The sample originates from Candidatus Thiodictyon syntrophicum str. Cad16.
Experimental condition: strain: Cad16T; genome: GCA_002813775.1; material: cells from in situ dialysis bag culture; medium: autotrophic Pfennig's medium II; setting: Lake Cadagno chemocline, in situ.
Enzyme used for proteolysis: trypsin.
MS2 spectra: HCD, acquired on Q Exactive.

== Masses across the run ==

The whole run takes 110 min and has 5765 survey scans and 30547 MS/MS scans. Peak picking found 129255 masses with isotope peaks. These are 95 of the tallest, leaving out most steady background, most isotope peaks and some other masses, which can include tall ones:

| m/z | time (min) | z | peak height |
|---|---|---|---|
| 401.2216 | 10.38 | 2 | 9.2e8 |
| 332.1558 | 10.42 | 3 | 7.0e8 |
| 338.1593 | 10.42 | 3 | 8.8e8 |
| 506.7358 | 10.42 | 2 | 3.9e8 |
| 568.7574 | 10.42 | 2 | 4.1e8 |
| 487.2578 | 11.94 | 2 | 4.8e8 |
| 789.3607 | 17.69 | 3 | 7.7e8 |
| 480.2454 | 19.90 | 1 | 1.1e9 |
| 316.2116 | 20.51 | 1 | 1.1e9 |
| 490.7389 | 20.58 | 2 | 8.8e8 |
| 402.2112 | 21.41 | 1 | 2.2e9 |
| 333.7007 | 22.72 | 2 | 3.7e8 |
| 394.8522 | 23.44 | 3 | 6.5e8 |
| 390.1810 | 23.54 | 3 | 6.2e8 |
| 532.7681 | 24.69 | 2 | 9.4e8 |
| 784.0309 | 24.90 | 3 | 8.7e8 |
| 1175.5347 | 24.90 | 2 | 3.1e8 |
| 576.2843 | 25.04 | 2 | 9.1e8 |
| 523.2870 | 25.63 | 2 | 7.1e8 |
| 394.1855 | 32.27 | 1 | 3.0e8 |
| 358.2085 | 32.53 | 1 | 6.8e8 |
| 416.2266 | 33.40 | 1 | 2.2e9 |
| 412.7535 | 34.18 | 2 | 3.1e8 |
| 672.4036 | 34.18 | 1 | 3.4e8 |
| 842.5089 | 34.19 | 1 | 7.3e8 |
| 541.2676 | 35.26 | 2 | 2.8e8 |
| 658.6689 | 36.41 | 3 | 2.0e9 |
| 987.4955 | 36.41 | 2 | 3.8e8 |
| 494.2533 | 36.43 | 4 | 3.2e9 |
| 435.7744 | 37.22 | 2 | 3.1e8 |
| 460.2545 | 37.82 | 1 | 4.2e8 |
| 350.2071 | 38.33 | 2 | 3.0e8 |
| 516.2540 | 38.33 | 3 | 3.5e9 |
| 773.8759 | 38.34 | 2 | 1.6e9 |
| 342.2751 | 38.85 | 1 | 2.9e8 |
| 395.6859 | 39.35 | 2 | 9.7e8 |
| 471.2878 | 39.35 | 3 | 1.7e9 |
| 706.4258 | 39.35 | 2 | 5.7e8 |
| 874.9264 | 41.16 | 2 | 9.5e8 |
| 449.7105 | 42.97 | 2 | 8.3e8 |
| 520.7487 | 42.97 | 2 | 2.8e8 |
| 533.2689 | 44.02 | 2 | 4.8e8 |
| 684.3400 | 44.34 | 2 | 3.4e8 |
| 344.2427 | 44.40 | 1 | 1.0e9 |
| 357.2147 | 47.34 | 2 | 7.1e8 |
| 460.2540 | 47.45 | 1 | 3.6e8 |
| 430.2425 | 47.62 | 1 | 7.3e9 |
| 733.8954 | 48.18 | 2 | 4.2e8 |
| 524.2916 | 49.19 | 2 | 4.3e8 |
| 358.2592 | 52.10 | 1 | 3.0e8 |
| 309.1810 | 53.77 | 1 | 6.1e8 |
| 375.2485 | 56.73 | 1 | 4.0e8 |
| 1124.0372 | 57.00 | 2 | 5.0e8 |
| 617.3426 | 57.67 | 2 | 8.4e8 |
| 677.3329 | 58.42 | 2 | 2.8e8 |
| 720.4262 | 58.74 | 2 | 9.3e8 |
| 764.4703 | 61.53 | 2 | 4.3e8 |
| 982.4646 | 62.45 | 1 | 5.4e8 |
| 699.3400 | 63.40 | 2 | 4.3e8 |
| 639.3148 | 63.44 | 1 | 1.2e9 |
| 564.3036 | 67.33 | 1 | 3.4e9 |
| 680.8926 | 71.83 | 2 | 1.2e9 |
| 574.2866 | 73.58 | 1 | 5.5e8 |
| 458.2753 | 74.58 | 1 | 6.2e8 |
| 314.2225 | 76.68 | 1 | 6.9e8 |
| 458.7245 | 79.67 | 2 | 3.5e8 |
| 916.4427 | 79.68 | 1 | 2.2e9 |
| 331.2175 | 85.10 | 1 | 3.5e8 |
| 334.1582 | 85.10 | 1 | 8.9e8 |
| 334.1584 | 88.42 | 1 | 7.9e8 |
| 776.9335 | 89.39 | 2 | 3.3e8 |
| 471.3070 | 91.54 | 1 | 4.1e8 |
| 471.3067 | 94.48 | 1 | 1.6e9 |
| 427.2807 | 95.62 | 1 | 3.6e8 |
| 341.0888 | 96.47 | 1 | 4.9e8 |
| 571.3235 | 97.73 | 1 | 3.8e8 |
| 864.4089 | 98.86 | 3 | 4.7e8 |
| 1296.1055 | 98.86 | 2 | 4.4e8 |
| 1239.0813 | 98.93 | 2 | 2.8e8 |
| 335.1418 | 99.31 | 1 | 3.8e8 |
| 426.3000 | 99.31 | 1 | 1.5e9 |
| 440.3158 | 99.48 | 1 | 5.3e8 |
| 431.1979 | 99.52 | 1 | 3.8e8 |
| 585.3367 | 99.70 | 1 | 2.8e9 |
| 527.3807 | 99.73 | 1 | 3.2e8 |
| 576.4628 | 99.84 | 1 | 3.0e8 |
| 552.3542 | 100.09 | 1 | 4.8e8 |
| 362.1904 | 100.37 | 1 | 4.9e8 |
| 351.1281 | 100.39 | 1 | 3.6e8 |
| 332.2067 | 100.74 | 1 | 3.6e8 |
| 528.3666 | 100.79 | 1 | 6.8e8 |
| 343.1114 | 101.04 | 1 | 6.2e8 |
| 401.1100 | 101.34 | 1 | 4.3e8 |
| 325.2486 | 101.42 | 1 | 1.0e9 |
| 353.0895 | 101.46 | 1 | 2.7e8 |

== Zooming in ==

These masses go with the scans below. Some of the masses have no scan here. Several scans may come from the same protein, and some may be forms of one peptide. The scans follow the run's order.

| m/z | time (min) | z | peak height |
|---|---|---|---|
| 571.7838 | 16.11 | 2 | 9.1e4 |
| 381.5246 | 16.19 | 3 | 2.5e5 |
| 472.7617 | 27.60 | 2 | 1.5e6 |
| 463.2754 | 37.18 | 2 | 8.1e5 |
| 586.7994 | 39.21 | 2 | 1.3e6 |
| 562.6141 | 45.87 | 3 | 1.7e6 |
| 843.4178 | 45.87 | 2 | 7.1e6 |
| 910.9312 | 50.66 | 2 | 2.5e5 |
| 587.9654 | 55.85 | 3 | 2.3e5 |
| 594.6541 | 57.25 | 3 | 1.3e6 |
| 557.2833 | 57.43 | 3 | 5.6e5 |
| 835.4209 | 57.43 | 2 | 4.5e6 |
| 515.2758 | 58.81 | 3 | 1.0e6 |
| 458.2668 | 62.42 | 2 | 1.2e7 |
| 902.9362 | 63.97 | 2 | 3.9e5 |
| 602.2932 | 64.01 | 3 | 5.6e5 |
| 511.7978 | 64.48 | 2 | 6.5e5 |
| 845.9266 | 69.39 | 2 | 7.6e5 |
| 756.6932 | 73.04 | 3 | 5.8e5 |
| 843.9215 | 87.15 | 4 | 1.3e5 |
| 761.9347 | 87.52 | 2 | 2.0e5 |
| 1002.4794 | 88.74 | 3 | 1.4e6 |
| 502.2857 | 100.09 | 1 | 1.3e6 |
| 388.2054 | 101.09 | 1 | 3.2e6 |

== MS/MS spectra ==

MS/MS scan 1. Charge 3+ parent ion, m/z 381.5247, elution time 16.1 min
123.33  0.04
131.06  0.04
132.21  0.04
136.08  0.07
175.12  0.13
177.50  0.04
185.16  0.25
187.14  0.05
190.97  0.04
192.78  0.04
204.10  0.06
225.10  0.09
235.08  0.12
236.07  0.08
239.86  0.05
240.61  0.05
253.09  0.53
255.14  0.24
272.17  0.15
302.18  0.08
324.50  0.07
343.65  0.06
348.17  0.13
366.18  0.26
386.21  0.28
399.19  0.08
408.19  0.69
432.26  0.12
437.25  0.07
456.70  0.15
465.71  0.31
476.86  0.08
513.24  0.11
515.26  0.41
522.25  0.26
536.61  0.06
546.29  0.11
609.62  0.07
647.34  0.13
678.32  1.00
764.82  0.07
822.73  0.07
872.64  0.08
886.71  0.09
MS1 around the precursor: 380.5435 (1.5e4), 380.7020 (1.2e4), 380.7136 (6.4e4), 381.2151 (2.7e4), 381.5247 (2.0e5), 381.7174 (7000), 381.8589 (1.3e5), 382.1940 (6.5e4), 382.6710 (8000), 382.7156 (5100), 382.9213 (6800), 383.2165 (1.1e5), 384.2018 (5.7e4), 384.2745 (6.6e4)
Best candidate: VLDHYENPR (0.99)
From: Iron-sulfur cluster assembly scaffold protein IscU (THSYN_26385, A0A2K8UF05, Candidatus Thiodictyon)
Matched peaks: [(136.08, "immonium Y"), (175.12, "y1"), (185.16, "a2"), (225.10, "internal DH-CO"), (253.09, "internal DH"), (255.14, "y2-NH3"), (272.17, "y2"), (366.18, "internal LDH"), (386.21, "y3"), (399.19, "y6-H2O(2+)"), (408.19, "y6(2+)"), (456.70, "y7-H2O(2+)"), (465.71, "y7(2+)"), (513.24, "y8-H2O(2+)"), (515.26, "y4"), (522.25, "y8(2+)"), (678.32, "y5")]

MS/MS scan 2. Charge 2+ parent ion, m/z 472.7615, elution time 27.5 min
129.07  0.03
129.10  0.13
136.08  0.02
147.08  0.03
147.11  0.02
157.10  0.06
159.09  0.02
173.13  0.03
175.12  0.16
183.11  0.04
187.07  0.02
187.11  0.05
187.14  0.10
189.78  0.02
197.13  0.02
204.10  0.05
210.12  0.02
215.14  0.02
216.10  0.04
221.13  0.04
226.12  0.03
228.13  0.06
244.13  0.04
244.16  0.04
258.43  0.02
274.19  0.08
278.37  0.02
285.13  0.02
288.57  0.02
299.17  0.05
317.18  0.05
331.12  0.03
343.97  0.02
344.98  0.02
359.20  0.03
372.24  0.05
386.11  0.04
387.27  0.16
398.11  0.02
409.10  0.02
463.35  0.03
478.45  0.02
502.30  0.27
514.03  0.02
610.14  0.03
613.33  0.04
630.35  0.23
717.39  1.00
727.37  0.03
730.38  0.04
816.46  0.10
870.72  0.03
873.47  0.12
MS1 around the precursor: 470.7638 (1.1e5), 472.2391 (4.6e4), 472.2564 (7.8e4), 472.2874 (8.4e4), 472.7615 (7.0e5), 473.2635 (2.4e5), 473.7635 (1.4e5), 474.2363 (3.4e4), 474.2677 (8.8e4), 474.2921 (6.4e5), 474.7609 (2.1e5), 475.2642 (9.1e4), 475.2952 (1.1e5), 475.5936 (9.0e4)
Best candidate: AGVSQDLVR (0.99)
From: O-acetylhomoserine aminocarboxypropyltransferase (THSYN_21700, A0A2K8UCH9, Candidatus Thiodictyon)
Matched peaks: [(129.07, "b2"), (129.10, "internal GV-CO"), (157.10, "internal GV"), (175.12, "y1"), (187.11, "internal VS"), (210.12, "b3-H2O"), (216.10, "internal SQ"), (226.12, "internal GVS-H2O"), (228.13, "b3"), (244.13, "internal GVS"), (274.19, "y2"), (331.12, "internal SQD"), (359.20, "y6(2+)"), (387.27, "y3"), (502.30, "y4"), (613.33, "y5-NH3"), (630.35, "y5"), (717.39, "y6"), (816.46, "y7"), (873.47, "y8")]

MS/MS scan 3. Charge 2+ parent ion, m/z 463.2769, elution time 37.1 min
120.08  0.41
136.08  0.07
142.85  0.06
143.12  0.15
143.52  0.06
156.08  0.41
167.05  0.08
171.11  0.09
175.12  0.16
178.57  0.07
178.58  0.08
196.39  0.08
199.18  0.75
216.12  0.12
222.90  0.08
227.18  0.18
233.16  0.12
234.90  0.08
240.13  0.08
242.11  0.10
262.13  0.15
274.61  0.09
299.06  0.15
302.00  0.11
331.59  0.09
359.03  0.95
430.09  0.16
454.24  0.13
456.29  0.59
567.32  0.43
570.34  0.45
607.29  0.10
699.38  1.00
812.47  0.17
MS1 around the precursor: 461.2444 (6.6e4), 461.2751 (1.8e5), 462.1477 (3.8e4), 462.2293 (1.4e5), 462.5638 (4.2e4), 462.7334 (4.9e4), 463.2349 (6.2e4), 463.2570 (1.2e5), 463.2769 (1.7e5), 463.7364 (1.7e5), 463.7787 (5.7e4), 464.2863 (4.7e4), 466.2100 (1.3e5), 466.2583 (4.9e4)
Best candidate: LLENPAIR (0.99)
From: STI1 domain-containing protein (THSYN_20530, A0A2K8UC28, Candidatus Thiodictyon)
Matched peaks: [(175.12, "y1"), (199.18, "a2"), (227.18, "b2"), (456.29, "y4"), (570.34, "y5"), (699.38, "y6"), (812.47, "y7")]

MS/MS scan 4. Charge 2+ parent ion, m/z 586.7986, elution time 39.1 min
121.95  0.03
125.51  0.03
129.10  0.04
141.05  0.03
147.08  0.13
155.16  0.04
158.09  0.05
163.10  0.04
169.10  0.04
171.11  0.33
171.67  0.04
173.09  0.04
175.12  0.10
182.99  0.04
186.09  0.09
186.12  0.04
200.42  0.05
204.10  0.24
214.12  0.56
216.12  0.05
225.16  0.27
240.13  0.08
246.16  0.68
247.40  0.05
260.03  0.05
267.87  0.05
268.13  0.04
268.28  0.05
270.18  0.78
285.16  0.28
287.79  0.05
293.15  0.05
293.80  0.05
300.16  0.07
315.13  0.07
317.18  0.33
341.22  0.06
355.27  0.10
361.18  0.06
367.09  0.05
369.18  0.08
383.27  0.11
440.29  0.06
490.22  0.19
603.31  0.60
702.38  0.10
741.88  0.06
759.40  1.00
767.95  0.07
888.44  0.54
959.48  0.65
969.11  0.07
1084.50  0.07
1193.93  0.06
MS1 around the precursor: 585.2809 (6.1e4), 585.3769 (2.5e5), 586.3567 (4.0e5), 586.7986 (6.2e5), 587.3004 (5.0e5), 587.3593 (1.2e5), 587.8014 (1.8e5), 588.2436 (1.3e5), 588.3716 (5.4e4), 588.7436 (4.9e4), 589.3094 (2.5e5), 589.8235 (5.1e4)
Best candidate: VNAEGVIEDAR (0.99)
From: Iron-sulfur cluster assembly scaffold protein IscU (THSYN_26385, A0A2K8UF05, Candidatus Thiodictyon)
Matched peaks: [(158.09, "y1-NH3"), (175.12, "y1"), (186.09, "internal NA"), (186.12, "a2"), (214.12, "b2"), (246.16, "y2"), (268.13, "b3-NH3"), (270.18, "internal GVI"), (285.16, "b3"), (293.15, "y5-H2O(2+)"), (315.13, "internal NAE"), (361.18, "y3"), (490.22, "y4"), (603.31, "y5"), (702.38, "y6"), (759.40, "y7"), (888.44, "y8"), (959.48, "y9")]

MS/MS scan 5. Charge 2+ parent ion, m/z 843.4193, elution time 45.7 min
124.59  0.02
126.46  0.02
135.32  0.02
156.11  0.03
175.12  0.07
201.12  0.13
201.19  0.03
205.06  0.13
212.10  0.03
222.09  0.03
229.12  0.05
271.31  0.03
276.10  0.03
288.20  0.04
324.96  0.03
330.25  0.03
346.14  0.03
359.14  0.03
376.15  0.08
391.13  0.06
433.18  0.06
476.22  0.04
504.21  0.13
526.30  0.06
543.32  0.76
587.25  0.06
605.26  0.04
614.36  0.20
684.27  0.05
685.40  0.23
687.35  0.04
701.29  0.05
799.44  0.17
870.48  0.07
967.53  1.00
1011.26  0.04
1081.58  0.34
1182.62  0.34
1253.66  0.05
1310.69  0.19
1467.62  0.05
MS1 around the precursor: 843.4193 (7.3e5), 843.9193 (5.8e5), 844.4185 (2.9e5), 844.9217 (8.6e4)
Best candidate: DIM[Oxidation]GATNPANAAPGTIR (0.99)
From: Nucleoside diphosphate kinase (ndk, A0A2K8U5K0, Candidatus Thiodictyon)
Matched peaks: [(175.12, "y1"), (201.12, "a2"), (205.06, "internal M[Oxidation]G"), (212.10, "internal NP"), (229.12, "b2"), (276.10, "internal M[Oxidation]GA"), (288.20, "y2"), (376.15, "b3"), (433.18, "b4"), (476.22, "a5"), (504.21, "b5"), (526.30, "y5-NH3"), (543.32, "y5"), (587.25, "b6-H2O"), (605.26, "b6"), (614.36, "y6"), (685.40, "y7"), (701.29, "b7-H2O"), (799.44, "y8"), (870.48, "y9"), (967.53, "y10"), (1081.58, "y11"), (1182.62, "y12"), (1253.66, "y13"), (1310.69, "y14")]

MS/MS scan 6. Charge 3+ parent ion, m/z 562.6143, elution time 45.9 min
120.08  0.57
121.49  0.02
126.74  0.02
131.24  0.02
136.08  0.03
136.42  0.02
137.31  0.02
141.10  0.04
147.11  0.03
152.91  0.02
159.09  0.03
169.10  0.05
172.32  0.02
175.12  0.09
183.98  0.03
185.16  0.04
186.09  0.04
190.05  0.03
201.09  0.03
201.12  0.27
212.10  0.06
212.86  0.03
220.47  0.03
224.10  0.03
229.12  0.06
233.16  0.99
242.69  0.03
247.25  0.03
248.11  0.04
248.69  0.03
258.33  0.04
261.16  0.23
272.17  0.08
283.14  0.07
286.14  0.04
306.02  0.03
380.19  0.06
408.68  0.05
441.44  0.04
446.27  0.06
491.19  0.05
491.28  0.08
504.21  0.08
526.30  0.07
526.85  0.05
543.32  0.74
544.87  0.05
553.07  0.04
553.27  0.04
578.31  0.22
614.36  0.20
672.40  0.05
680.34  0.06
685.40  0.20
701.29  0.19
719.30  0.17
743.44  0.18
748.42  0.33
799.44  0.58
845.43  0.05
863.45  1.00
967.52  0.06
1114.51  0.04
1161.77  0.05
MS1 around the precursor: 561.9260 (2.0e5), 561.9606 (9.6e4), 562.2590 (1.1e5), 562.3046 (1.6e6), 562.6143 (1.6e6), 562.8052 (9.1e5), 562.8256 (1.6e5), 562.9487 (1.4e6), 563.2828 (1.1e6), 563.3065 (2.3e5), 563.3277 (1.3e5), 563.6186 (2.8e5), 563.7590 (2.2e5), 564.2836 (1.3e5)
Same neutral mass as scan 5, in a different charge state and at about the same time. The peaks in common include that scan's b2, b5, y1, y5, y6, y7 and y8.
Best candidate: DIM[Oxidation]GATNPANAAPGTIR (0.99)
From: Nucleoside diphosphate kinase (ndk, A0A2K8U5K0, Candidatus Thiodictyon)
Matched peaks: [(175.12, "y1"), (201.12, "a2"), (229.12, "b2"), (272.17, "y5(2+)"), (283.14, "internal NPA"), (446.27, "y4"), (504.21, "b5"), (526.30, "y5-NH3"), (543.32, "y5"), (614.36, "y6"), (685.40, "y7"), (701.29, "b7-H2O"), (719.30, "b7"), (799.44, "y8")]

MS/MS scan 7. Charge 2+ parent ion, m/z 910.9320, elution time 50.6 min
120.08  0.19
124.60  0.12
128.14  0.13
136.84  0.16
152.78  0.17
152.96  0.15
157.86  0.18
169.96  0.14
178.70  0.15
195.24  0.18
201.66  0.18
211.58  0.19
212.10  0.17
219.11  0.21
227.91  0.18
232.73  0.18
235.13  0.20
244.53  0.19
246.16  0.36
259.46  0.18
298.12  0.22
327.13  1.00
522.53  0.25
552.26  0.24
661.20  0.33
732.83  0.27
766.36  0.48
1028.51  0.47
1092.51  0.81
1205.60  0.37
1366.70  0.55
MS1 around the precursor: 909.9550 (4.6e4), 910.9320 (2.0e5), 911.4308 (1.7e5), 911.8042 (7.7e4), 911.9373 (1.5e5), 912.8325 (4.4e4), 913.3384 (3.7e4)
Best candidate: FAAPNDIAGM[Oxidation]QSQIDAR (0.90)
From: O-acetylhomoserine aminocarboxypropyltransferase (THSYN_21700, A0A2K8UCH9, Candidatus Thiodictyon)
Matched peaks: [(120.08, "immonium F"), (219.11, "b2"), (246.16, "y2"), (327.13, "internal PND"), (766.36, "y14(2+)"), (1028.51, "y10-CH4SO"), (1092.51, "y10"), (1205.60, "y11")]

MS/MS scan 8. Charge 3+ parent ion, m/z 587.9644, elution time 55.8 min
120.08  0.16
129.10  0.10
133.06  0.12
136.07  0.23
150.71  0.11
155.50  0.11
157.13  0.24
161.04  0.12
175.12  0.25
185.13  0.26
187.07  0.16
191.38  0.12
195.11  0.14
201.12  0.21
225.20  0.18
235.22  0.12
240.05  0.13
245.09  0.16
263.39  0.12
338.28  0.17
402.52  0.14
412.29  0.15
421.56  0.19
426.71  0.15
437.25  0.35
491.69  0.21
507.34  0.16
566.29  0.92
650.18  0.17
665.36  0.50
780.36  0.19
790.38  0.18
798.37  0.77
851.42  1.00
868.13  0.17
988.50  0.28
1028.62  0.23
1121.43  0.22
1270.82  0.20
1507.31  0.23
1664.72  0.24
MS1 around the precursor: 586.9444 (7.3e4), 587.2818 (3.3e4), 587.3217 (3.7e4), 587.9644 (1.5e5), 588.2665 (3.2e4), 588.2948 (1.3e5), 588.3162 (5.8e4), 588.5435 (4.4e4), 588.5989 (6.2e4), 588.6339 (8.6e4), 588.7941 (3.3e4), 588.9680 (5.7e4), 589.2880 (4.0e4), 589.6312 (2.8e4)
Best candidate: DGIRPDGSIGEVEVYR (0.90)
From: Thiol:disulfide interchange protein DsbD (dsbD, A0A2K8UFX7, Candidatus Thiodictyon)
Matched peaks: [(136.07, "immonium Y"), (175.12, "y1"), (187.07, "internal GE"), (201.12, "internal SI"), (437.25, "y3"), (566.29, "y4"), (665.36, "y5"), (780.36, "b8-H2O"), (798.37, "b8"), (851.42, "y7")]

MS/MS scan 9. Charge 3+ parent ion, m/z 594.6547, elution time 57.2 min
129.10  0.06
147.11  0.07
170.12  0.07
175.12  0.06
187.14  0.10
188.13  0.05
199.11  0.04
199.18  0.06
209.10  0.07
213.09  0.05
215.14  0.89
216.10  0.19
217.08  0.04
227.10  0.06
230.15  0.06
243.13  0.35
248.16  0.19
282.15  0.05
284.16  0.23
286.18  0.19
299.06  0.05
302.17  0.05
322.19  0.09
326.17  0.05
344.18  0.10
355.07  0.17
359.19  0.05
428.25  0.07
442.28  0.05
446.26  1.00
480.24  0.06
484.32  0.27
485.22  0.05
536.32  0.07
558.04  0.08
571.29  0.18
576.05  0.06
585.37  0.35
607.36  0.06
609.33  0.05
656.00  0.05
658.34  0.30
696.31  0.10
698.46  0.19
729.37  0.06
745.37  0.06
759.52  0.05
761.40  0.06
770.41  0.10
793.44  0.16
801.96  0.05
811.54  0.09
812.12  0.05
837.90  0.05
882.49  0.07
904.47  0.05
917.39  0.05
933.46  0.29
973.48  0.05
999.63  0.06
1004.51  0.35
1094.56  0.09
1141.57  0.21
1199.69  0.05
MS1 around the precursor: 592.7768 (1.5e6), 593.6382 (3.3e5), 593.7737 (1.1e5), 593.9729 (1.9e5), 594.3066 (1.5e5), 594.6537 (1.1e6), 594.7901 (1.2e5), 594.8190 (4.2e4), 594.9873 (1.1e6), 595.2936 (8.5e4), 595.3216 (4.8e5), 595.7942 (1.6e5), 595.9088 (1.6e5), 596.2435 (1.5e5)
Best candidate: IETLAIHAGFAPDPTTK (0.99)
From: O-acetylhomoserine aminocarboxypropyltransferase (THSYN_21700, A0A2K8UCH9, Candidatus Thiodictyon)
Matched peaks: [(129.10, "y1-H2O"), (147.11, "y1"), (199.11, "internal PT"), (209.10, "internal HA"), (213.09, "internal PD"), (215.14, "a2"), (230.15, "y2-H2O"), (243.13, "b2"), (248.16, "y2"), (286.18, "internal TLA"), (322.19, "internal AIH"), (326.17, "b3-H2O"), (344.18, "b3"), (428.25, "y4-H2O"), (446.26, "y4"), (571.29, "y11(2+)"), (658.34, "y6"), (729.37, "y7"), (761.40, "y15-H2O(2+)"), (770.41, "y15(2+)"), (933.46, "y9"), (1004.51, "y10"), (1141.57, "y11")]

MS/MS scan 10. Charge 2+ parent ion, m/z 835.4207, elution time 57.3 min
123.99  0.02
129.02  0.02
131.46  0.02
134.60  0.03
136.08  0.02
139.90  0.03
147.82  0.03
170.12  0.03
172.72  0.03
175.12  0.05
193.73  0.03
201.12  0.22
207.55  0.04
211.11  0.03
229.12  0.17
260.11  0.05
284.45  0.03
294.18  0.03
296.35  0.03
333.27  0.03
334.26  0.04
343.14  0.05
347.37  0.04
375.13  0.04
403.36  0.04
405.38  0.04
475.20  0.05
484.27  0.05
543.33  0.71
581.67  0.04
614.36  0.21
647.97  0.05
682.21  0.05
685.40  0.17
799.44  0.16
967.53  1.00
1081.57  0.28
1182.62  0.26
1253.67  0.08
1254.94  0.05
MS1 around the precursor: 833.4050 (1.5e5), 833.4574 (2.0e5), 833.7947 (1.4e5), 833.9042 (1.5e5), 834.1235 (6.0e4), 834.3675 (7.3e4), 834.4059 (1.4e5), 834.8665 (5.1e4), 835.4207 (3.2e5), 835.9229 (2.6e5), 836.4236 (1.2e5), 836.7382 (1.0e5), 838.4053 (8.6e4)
Relative to scan 6, this peptide measures about 15.99 Da lighter. The peaks in common include scan 6's b2, y1, y5, y6, y7 and y8.
Best candidate: DIMGATNPANAAPGTIR (0.99)
From: Nucleoside diphosphate kinase (ndk, A0A2K8U5K0, Candidatus Thiodictyon)
Matched peaks: [(175.12, "y1"), (201.12, "a2"), (211.11, "b2-H2O"), (229.12, "b2"), (260.11, "internal MGA"), (484.27, "y10(2+)"), (543.33, "y5"), (614.36, "y6"), (685.40, "y7"), (799.44, "y8"), (967.53, "y10"), (1081.57, "y11"), (1182.62, "y12"), (1253.67, "y13")]

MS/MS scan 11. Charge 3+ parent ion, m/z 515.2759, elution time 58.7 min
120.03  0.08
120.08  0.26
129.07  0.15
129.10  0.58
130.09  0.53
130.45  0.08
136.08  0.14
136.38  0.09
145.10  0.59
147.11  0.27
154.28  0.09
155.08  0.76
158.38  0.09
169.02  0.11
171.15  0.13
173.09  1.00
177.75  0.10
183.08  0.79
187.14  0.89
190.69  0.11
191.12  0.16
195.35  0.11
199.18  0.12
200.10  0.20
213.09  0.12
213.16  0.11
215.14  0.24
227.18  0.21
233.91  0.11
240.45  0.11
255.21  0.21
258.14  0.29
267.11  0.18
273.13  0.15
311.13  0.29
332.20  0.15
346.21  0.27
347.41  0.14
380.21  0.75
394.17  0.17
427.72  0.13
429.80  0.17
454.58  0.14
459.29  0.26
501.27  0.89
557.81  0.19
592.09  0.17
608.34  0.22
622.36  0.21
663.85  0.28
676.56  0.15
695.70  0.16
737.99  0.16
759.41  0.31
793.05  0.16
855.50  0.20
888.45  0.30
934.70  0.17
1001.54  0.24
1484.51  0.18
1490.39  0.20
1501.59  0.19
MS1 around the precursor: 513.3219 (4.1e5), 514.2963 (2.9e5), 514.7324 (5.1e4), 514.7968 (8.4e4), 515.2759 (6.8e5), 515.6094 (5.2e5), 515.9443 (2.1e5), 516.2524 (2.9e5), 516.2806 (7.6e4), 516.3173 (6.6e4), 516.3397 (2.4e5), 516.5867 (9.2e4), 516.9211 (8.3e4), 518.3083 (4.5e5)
Best candidate: EAQTLLEHYLAQK (0.99)
From: HPt domain-containing protein (THSYN_07815, A0A2K8U5K3, Candidatus Thiodictyon)
Matched peaks: [(129.10, "y1-H2O"), (130.09, "y1-NH3"), (136.08, "immonium Y"), (147.11, "y1"), (173.09, "a2"), (183.08, "b2-H2O"), (187.14, "internal TL-CO"), (199.18, "internal LL-CO"), (200.10, "internal AQ"), (215.14, "internal TL"), (227.18, "internal LL"), (258.14, "y2-NH3"), (267.11, "internal EH"), (311.13, "b3-H2O"), (346.21, "y3"), (380.21, "y6(2+)"), (459.29, "y4"), (501.27, "y8(2+)"), (557.81, "y9(2+)"), (608.34, "y10(2+)"), (622.36, "y5"), (663.85, "y11-NH3(2+)"), (759.41, "y6"), (888.45, "y7"), (1001.54, "y8")]

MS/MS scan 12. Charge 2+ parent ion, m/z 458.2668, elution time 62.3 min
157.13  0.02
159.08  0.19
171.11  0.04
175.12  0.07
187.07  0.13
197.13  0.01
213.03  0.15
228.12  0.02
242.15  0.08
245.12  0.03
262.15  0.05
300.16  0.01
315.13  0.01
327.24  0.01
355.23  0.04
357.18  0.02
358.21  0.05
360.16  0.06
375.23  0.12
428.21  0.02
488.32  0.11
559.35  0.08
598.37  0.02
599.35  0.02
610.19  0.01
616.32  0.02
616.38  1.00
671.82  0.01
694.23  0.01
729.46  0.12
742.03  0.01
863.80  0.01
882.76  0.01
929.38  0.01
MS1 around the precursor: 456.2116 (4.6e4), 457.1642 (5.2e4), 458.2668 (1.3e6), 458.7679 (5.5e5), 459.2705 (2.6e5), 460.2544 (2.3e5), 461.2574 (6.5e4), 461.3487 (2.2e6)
Best candidate: DAIGAILSR (0.99)
From: Nucleoside diphosphate kinase (ndk, A0A2K8U5K0, Candidatus Thiodictyon)
Matched peaks: [(159.08, "a2"), (171.11, "internal IG"), (175.12, "y1"), (187.07, "b2"), (242.15, "internal AIG"), (245.12, "y2-NH3"), (262.15, "y2"), (300.16, "b3"), (355.23, "internal IGAI"), (357.18, "b4"), (358.21, "y3-NH3"), (375.23, "y3"), (428.21, "b5"), (488.32, "y4"), (559.35, "y5"), (598.37, "y6-H2O"), (599.35, "y6-NH3"), (616.38, "y6"), (729.46, "y7")]

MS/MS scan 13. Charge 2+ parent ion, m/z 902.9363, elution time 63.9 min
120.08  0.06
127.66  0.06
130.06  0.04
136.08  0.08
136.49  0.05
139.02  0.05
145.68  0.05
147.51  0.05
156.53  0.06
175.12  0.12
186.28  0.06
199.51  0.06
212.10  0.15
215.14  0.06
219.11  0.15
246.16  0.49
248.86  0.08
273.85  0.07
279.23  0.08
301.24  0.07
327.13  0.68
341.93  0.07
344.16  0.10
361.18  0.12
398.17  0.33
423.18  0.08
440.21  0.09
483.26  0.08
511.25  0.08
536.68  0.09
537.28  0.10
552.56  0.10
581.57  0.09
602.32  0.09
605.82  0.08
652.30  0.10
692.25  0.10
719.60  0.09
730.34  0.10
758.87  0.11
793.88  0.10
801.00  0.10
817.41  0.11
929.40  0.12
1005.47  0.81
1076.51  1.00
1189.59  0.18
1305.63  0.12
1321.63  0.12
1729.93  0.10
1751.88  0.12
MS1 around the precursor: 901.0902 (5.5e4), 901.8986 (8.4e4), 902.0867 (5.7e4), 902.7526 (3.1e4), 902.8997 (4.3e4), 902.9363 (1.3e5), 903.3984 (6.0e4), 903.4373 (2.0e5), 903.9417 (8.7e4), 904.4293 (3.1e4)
Against scan 7, this peptide measures about 15.99 Da lighter. The peaks in common include that scan's b2 and y2. Shifted by that mass: scan 7's y10 to 1076.51, y11 to 1189.59.
Best candidate: FAAPNDIAGMQSQIDAR (0.99)
From: O-acetylhomoserine aminocarboxypropyltransferase (THSYN_21700, A0A2K8UCH9, Candidatus Thiodictyon)
Matched peaks: [(120.08, "immonium F"), (175.12, "y1"), (212.10, "internal PN"), (219.11, "b2"), (246.16, "y2"), (327.13, "internal PND"), (344.16, "y3-NH3"), (361.18, "y3"), (398.17, "internal APND"), (440.21, "internal PNDI"), (511.25, "internal PNDIA"), (602.32, "y5"), (793.88, "y15(2+)"), (817.41, "y7"), (1005.47, "y9"), (1076.51, "y10"), (1189.59, "y11")]

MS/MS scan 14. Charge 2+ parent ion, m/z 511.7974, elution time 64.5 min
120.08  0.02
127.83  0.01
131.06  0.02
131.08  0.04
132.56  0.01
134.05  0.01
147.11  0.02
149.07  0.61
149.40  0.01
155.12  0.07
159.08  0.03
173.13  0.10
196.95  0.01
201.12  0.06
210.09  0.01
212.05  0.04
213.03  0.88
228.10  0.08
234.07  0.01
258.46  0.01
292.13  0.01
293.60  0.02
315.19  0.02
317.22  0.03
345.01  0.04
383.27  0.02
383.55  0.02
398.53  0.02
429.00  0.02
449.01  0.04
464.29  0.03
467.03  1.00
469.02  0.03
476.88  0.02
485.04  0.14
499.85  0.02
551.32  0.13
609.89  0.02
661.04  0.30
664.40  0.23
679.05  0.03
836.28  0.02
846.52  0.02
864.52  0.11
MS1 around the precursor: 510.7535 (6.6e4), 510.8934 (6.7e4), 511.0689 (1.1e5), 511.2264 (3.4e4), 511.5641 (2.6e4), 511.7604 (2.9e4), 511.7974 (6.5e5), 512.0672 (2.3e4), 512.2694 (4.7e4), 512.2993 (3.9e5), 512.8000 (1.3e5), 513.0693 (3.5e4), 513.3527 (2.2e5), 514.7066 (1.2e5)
Best candidate: ASSILSFGIK (0.99)
From: O-acetylhomoserine aminocarboxypropyltransferase (THSYN_21700, A0A2K8UCH9, Candidatus Thiodictyon)
Matched peaks: [(120.08, "immonium F"), (131.08, "a2"), (147.11, "y1"), (159.08, "b2"), (228.10, "b3-H2O"), (317.22, "y3"), (464.29, "y4"), (551.32, "y5"), (664.40, "y6"), (846.52, "y8-H2O"), (864.52, "y8")]

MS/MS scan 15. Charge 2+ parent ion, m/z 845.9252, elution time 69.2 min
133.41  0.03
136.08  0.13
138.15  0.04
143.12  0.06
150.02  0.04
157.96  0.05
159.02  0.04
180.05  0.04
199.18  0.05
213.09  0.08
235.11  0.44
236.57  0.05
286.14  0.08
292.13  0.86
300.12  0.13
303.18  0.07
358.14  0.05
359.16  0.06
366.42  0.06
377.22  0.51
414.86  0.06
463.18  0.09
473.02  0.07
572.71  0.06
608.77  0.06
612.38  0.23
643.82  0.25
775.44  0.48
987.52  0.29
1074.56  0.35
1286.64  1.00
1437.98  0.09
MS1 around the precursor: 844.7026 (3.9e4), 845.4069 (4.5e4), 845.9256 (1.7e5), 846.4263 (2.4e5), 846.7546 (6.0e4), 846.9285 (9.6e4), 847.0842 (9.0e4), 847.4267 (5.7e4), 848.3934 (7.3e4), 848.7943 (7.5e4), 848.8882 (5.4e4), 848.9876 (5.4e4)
Best candidate: YAGLPDSPDYPLVQR (0.99)
From: O-acetylhomoserine aminocarboxypropyltransferase (THSYN_21700, A0A2K8UCH9, Candidatus Thiodictyon)
Matched peaks: [(136.08, "immonium Y"), (213.09, "internal PD"), (235.11, "b2"), (292.13, "b3"), (300.12, "internal PDS"), (303.18, "y2"), (463.18, "internal SPDY"), (612.38, "y5"), (643.82, "y11(2+)"), (775.44, "y6"), (987.52, "y8"), (1074.56, "y9"), (1286.64, "y11")]

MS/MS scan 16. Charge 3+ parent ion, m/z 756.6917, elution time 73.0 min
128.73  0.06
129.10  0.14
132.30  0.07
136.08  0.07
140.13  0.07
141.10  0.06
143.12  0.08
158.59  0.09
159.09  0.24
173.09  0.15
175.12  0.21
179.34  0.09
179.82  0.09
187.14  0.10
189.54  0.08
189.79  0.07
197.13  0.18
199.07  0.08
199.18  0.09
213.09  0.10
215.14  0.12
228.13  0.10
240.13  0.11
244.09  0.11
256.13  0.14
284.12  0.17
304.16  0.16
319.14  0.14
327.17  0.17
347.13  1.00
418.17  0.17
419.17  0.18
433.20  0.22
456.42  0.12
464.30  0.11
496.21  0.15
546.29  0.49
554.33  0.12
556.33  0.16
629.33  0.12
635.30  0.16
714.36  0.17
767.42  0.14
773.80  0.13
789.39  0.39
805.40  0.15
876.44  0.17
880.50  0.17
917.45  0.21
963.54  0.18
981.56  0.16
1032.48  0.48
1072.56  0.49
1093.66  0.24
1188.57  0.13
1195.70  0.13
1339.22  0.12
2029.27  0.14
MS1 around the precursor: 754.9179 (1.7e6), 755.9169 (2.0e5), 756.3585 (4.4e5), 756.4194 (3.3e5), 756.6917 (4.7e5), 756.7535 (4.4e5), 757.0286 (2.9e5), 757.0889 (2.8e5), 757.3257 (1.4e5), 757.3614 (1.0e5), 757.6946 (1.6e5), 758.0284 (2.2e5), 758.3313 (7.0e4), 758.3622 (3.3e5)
Best candidate: TATAPDAPDPAAGVDQGWLEER as its M+1 isotope (0.90)
From: HPt domain-containing protein (THSYN_07815, A0A2K8U5K3, Candidatus Thiodictyon)
Matched peaks: [(159.09, "immonium W"), (173.09, "b2"), (175.12, "y1"), (228.13, "internal AGV"), (240.13, "internal PAA"), (256.13, "b3-H2O"), (284.12, "internal APD"), (304.16, "y2"), (327.17, "b4-H2O"), (433.20, "y3"), (496.21, "internal PDAPD"), (546.29, "y4"), (714.36, "y13(2+)"), (789.39, "y6"), (917.45, "y7"), (1032.48, "y8"), (1188.57, "y10")]

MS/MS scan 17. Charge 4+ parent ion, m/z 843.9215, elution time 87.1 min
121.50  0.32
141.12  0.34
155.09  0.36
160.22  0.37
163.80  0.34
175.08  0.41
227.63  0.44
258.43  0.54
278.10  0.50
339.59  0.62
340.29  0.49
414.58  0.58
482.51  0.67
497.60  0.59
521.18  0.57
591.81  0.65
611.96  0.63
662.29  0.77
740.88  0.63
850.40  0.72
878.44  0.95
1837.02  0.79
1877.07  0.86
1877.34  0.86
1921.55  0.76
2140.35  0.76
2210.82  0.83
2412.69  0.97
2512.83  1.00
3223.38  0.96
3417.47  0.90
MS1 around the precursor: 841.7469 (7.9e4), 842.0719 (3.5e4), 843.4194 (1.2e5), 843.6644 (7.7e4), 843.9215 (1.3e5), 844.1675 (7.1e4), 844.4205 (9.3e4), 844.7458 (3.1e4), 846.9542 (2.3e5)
Best candidate: no confident match

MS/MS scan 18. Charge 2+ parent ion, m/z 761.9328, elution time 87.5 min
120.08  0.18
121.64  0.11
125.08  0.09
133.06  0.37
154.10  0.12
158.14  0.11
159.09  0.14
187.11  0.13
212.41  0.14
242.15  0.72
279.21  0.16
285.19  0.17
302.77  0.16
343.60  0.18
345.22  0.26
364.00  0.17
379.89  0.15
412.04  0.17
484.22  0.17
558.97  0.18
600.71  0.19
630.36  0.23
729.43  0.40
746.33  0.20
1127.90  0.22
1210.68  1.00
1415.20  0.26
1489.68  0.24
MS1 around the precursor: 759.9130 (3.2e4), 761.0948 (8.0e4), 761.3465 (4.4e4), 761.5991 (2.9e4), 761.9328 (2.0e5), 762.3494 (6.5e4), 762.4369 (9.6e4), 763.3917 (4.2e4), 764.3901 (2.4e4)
Best candidate: AGLAPGDLVVAVDGLR (0.90)
From: Peptidase M61 (THSYN_07610, A0A2K8U5H1, Candidatus Thiodictyon)
Matched peaks: [(242.15, "b3"), (345.22, "y3"), (630.36, "y6"), (729.43, "y7"), (1210.68, "y12")]

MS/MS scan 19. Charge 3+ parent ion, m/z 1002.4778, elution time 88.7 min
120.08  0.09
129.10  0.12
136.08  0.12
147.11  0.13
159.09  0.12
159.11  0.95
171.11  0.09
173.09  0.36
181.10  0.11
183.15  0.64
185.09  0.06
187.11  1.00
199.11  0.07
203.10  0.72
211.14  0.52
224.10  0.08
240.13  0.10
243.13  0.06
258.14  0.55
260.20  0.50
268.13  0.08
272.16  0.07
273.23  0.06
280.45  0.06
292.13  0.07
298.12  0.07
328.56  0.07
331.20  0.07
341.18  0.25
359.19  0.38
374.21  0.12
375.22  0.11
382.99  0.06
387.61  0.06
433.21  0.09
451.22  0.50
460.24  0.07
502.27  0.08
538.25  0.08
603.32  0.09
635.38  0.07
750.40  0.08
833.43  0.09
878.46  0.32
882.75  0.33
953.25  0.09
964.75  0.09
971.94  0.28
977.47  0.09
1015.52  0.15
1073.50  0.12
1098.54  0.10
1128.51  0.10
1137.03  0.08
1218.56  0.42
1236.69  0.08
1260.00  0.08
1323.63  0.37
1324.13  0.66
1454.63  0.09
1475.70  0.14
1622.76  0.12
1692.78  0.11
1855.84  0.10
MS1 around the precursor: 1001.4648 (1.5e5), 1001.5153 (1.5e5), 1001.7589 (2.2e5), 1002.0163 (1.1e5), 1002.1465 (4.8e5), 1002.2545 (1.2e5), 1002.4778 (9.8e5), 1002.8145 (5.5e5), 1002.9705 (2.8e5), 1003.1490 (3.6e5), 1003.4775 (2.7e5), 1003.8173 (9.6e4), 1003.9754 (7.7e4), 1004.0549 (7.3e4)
Best candidate: SVATPIYQTTSYAFDDTQHGADLFDLK as its M+1 isotope (0.99)
From: O-acetylhomoserine aminocarboxypropyltransferase (THSYN_21700, A0A2K8UCH9, Candidatus Thiodictyon)
Matched peaks: [(120.08, "immonium F"), (129.10, "y1-H2O"), (136.08, "immonium Y"), (147.11, "y1"), (159.11, "a2"), (171.11, "internal VA"), (173.09, "internal AT"), (181.10, "internal TP-H2O"), (183.15, "internal PI-CO"), (185.09, "internal TT-H2O"), (187.11, "b2"), (199.11, "internal TP"), (203.10, "internal TT"), (211.14, "internal PI"), (240.13, "b3-H2O"), (258.14, "b3"), (260.20, "y2"), (272.16, "internal VAT"), (292.13, "internal YQ"), (331.20, "a4"), (341.18, "b4-H2O"), (359.19, "b4"), (374.21, "internal PIY"), (375.22, "y3"), (502.27, "internal PIYQ"), (603.32, "internal PIYQT"), (635.38, "y5"), (750.40, "y6"), (878.46, "y8"), (971.94, "y17(2+)"), (1015.52, "y9"), (1128.51, "y20-NH3(2+)"), (1137.03, "y20(2+)"), (1218.56, "y21(2+)"), (1323.63, "y23(2+)"), (1324.13, "y23(2+) M+1"), (1692.78, "y15"), (1855.84, "y16")]

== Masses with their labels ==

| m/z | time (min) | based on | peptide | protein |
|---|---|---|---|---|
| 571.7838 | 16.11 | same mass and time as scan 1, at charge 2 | VLDHYENPR | Iron-sulfur cluster assembly scaffold protein IscU (A0A2K8UF05) |
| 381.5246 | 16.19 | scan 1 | VLDHYENPR | Iron-sulfur cluster assembly scaffold protein IscU (A0A2K8UF05) |
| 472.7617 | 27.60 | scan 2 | AGVSQDLVR | O-acetylhomoserine aminocarboxypropyltransferase (A0A2K8UCH9) |
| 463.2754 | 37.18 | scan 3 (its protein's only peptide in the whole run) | LLENPAIR | STI1 domain-containing protein (A0A2K8UC28) (rests on one peptide) |
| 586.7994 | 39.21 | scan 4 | VNAEGVIEDAR | Iron-sulfur cluster assembly scaffold protein IscU (A0A2K8UF05) |
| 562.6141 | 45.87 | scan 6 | DIM[Oxidation]GATNPANAAPGTIR | ndk |
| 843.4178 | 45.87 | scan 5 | DIM[Oxidation]GATNPANAAPGTIR | ndk |
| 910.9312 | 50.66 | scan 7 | FAAPNDIAGM[Oxidation]QSQIDAR | O-acetylhomoserine aminocarboxypropyltransferase (A0A2K8UCH9) |
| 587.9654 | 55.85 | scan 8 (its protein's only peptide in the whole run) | DGIRPDGSIGEVEVYR | dsbD (rests on one peptide) |
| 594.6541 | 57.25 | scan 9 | IETLAIHAGFAPDPTTK | O-acetylhomoserine aminocarboxypropyltransferase (A0A2K8UCH9) |
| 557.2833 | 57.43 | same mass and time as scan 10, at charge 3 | DIMGATNPANAAPGTIR | ndk |
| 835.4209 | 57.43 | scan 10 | DIMGATNPANAAPGTIR | ndk |
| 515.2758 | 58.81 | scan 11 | EAQTLLEHYLAQK | HPt domain-containing protein (A0A2K8U5K3) |
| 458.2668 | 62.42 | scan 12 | DAIGAILSR | ndk |
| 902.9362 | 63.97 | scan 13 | FAAPNDIAGMQSQIDAR | O-acetylhomoserine aminocarboxypropyltransferase (A0A2K8UCH9) |
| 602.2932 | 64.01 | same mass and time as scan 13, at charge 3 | FAAPNDIAGMQSQIDAR | O-acetylhomoserine aminocarboxypropyltransferase (A0A2K8UCH9) |
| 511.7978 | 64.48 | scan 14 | ASSILSFGIK | O-acetylhomoserine aminocarboxypropyltransferase (A0A2K8UCH9) |
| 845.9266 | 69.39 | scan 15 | YAGLPDSPDYPLVQR | O-acetylhomoserine aminocarboxypropyltransferase (A0A2K8UCH9) |
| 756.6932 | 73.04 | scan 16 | TATAPDAPDPAAGVDQGWLEER as its M+1 isotope | HPt domain-containing protein (A0A2K8U5K3) |
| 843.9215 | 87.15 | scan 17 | not assigned | - |
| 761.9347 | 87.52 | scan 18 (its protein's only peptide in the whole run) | AGLAPGDLVVAVDGLR | Peptidase M61 (A0A2K8U5H1) (rests on one peptide) |
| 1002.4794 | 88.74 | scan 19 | SVATPIYQTTSYAFDDTQHGADLFDLK as its M+1 isotope | O-acetylhomoserine aminocarboxypropyltransferase (A0A2K8UCH9) |
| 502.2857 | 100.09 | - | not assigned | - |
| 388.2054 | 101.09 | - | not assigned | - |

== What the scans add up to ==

- Scans 1 and 4: 2 peptides of Iron-sulfur cluster assembly scaffold protein IscU (THSYN_26385, A0A2K8UF05, Candidatus Thiodictyon). These scans cover residues 7-15 and 47-57 of its 128 residues.
- Scans 2, 7, 9, 13, 14, 15 and 19: 6 peptides of O-acetylhomoserine aminocarboxypropyltransferase (THSYN_21700, A0A2K8UCH9, Candidatus Thiodictyon). These scans cover residues 3-46, 127-143, 316-330, 337-346 and 394-402 of its 425 residues.
- Scans 5, 6, 10 and 12: 2 peptides of Nucleoside diphosphate kinase (ndk, A0A2K8U5K0, Candidatus Thiodictyon). These scans cover residues 18-26 and 88-104 of its 142 residues.
- Scans 11 and 16: 2 peptides of HPt domain-containing protein (THSYN_07815, A0A2K8U5K3, Candidatus Thiodictyon). These scans cover residues 121-142 and 192-204 of its 206 residues.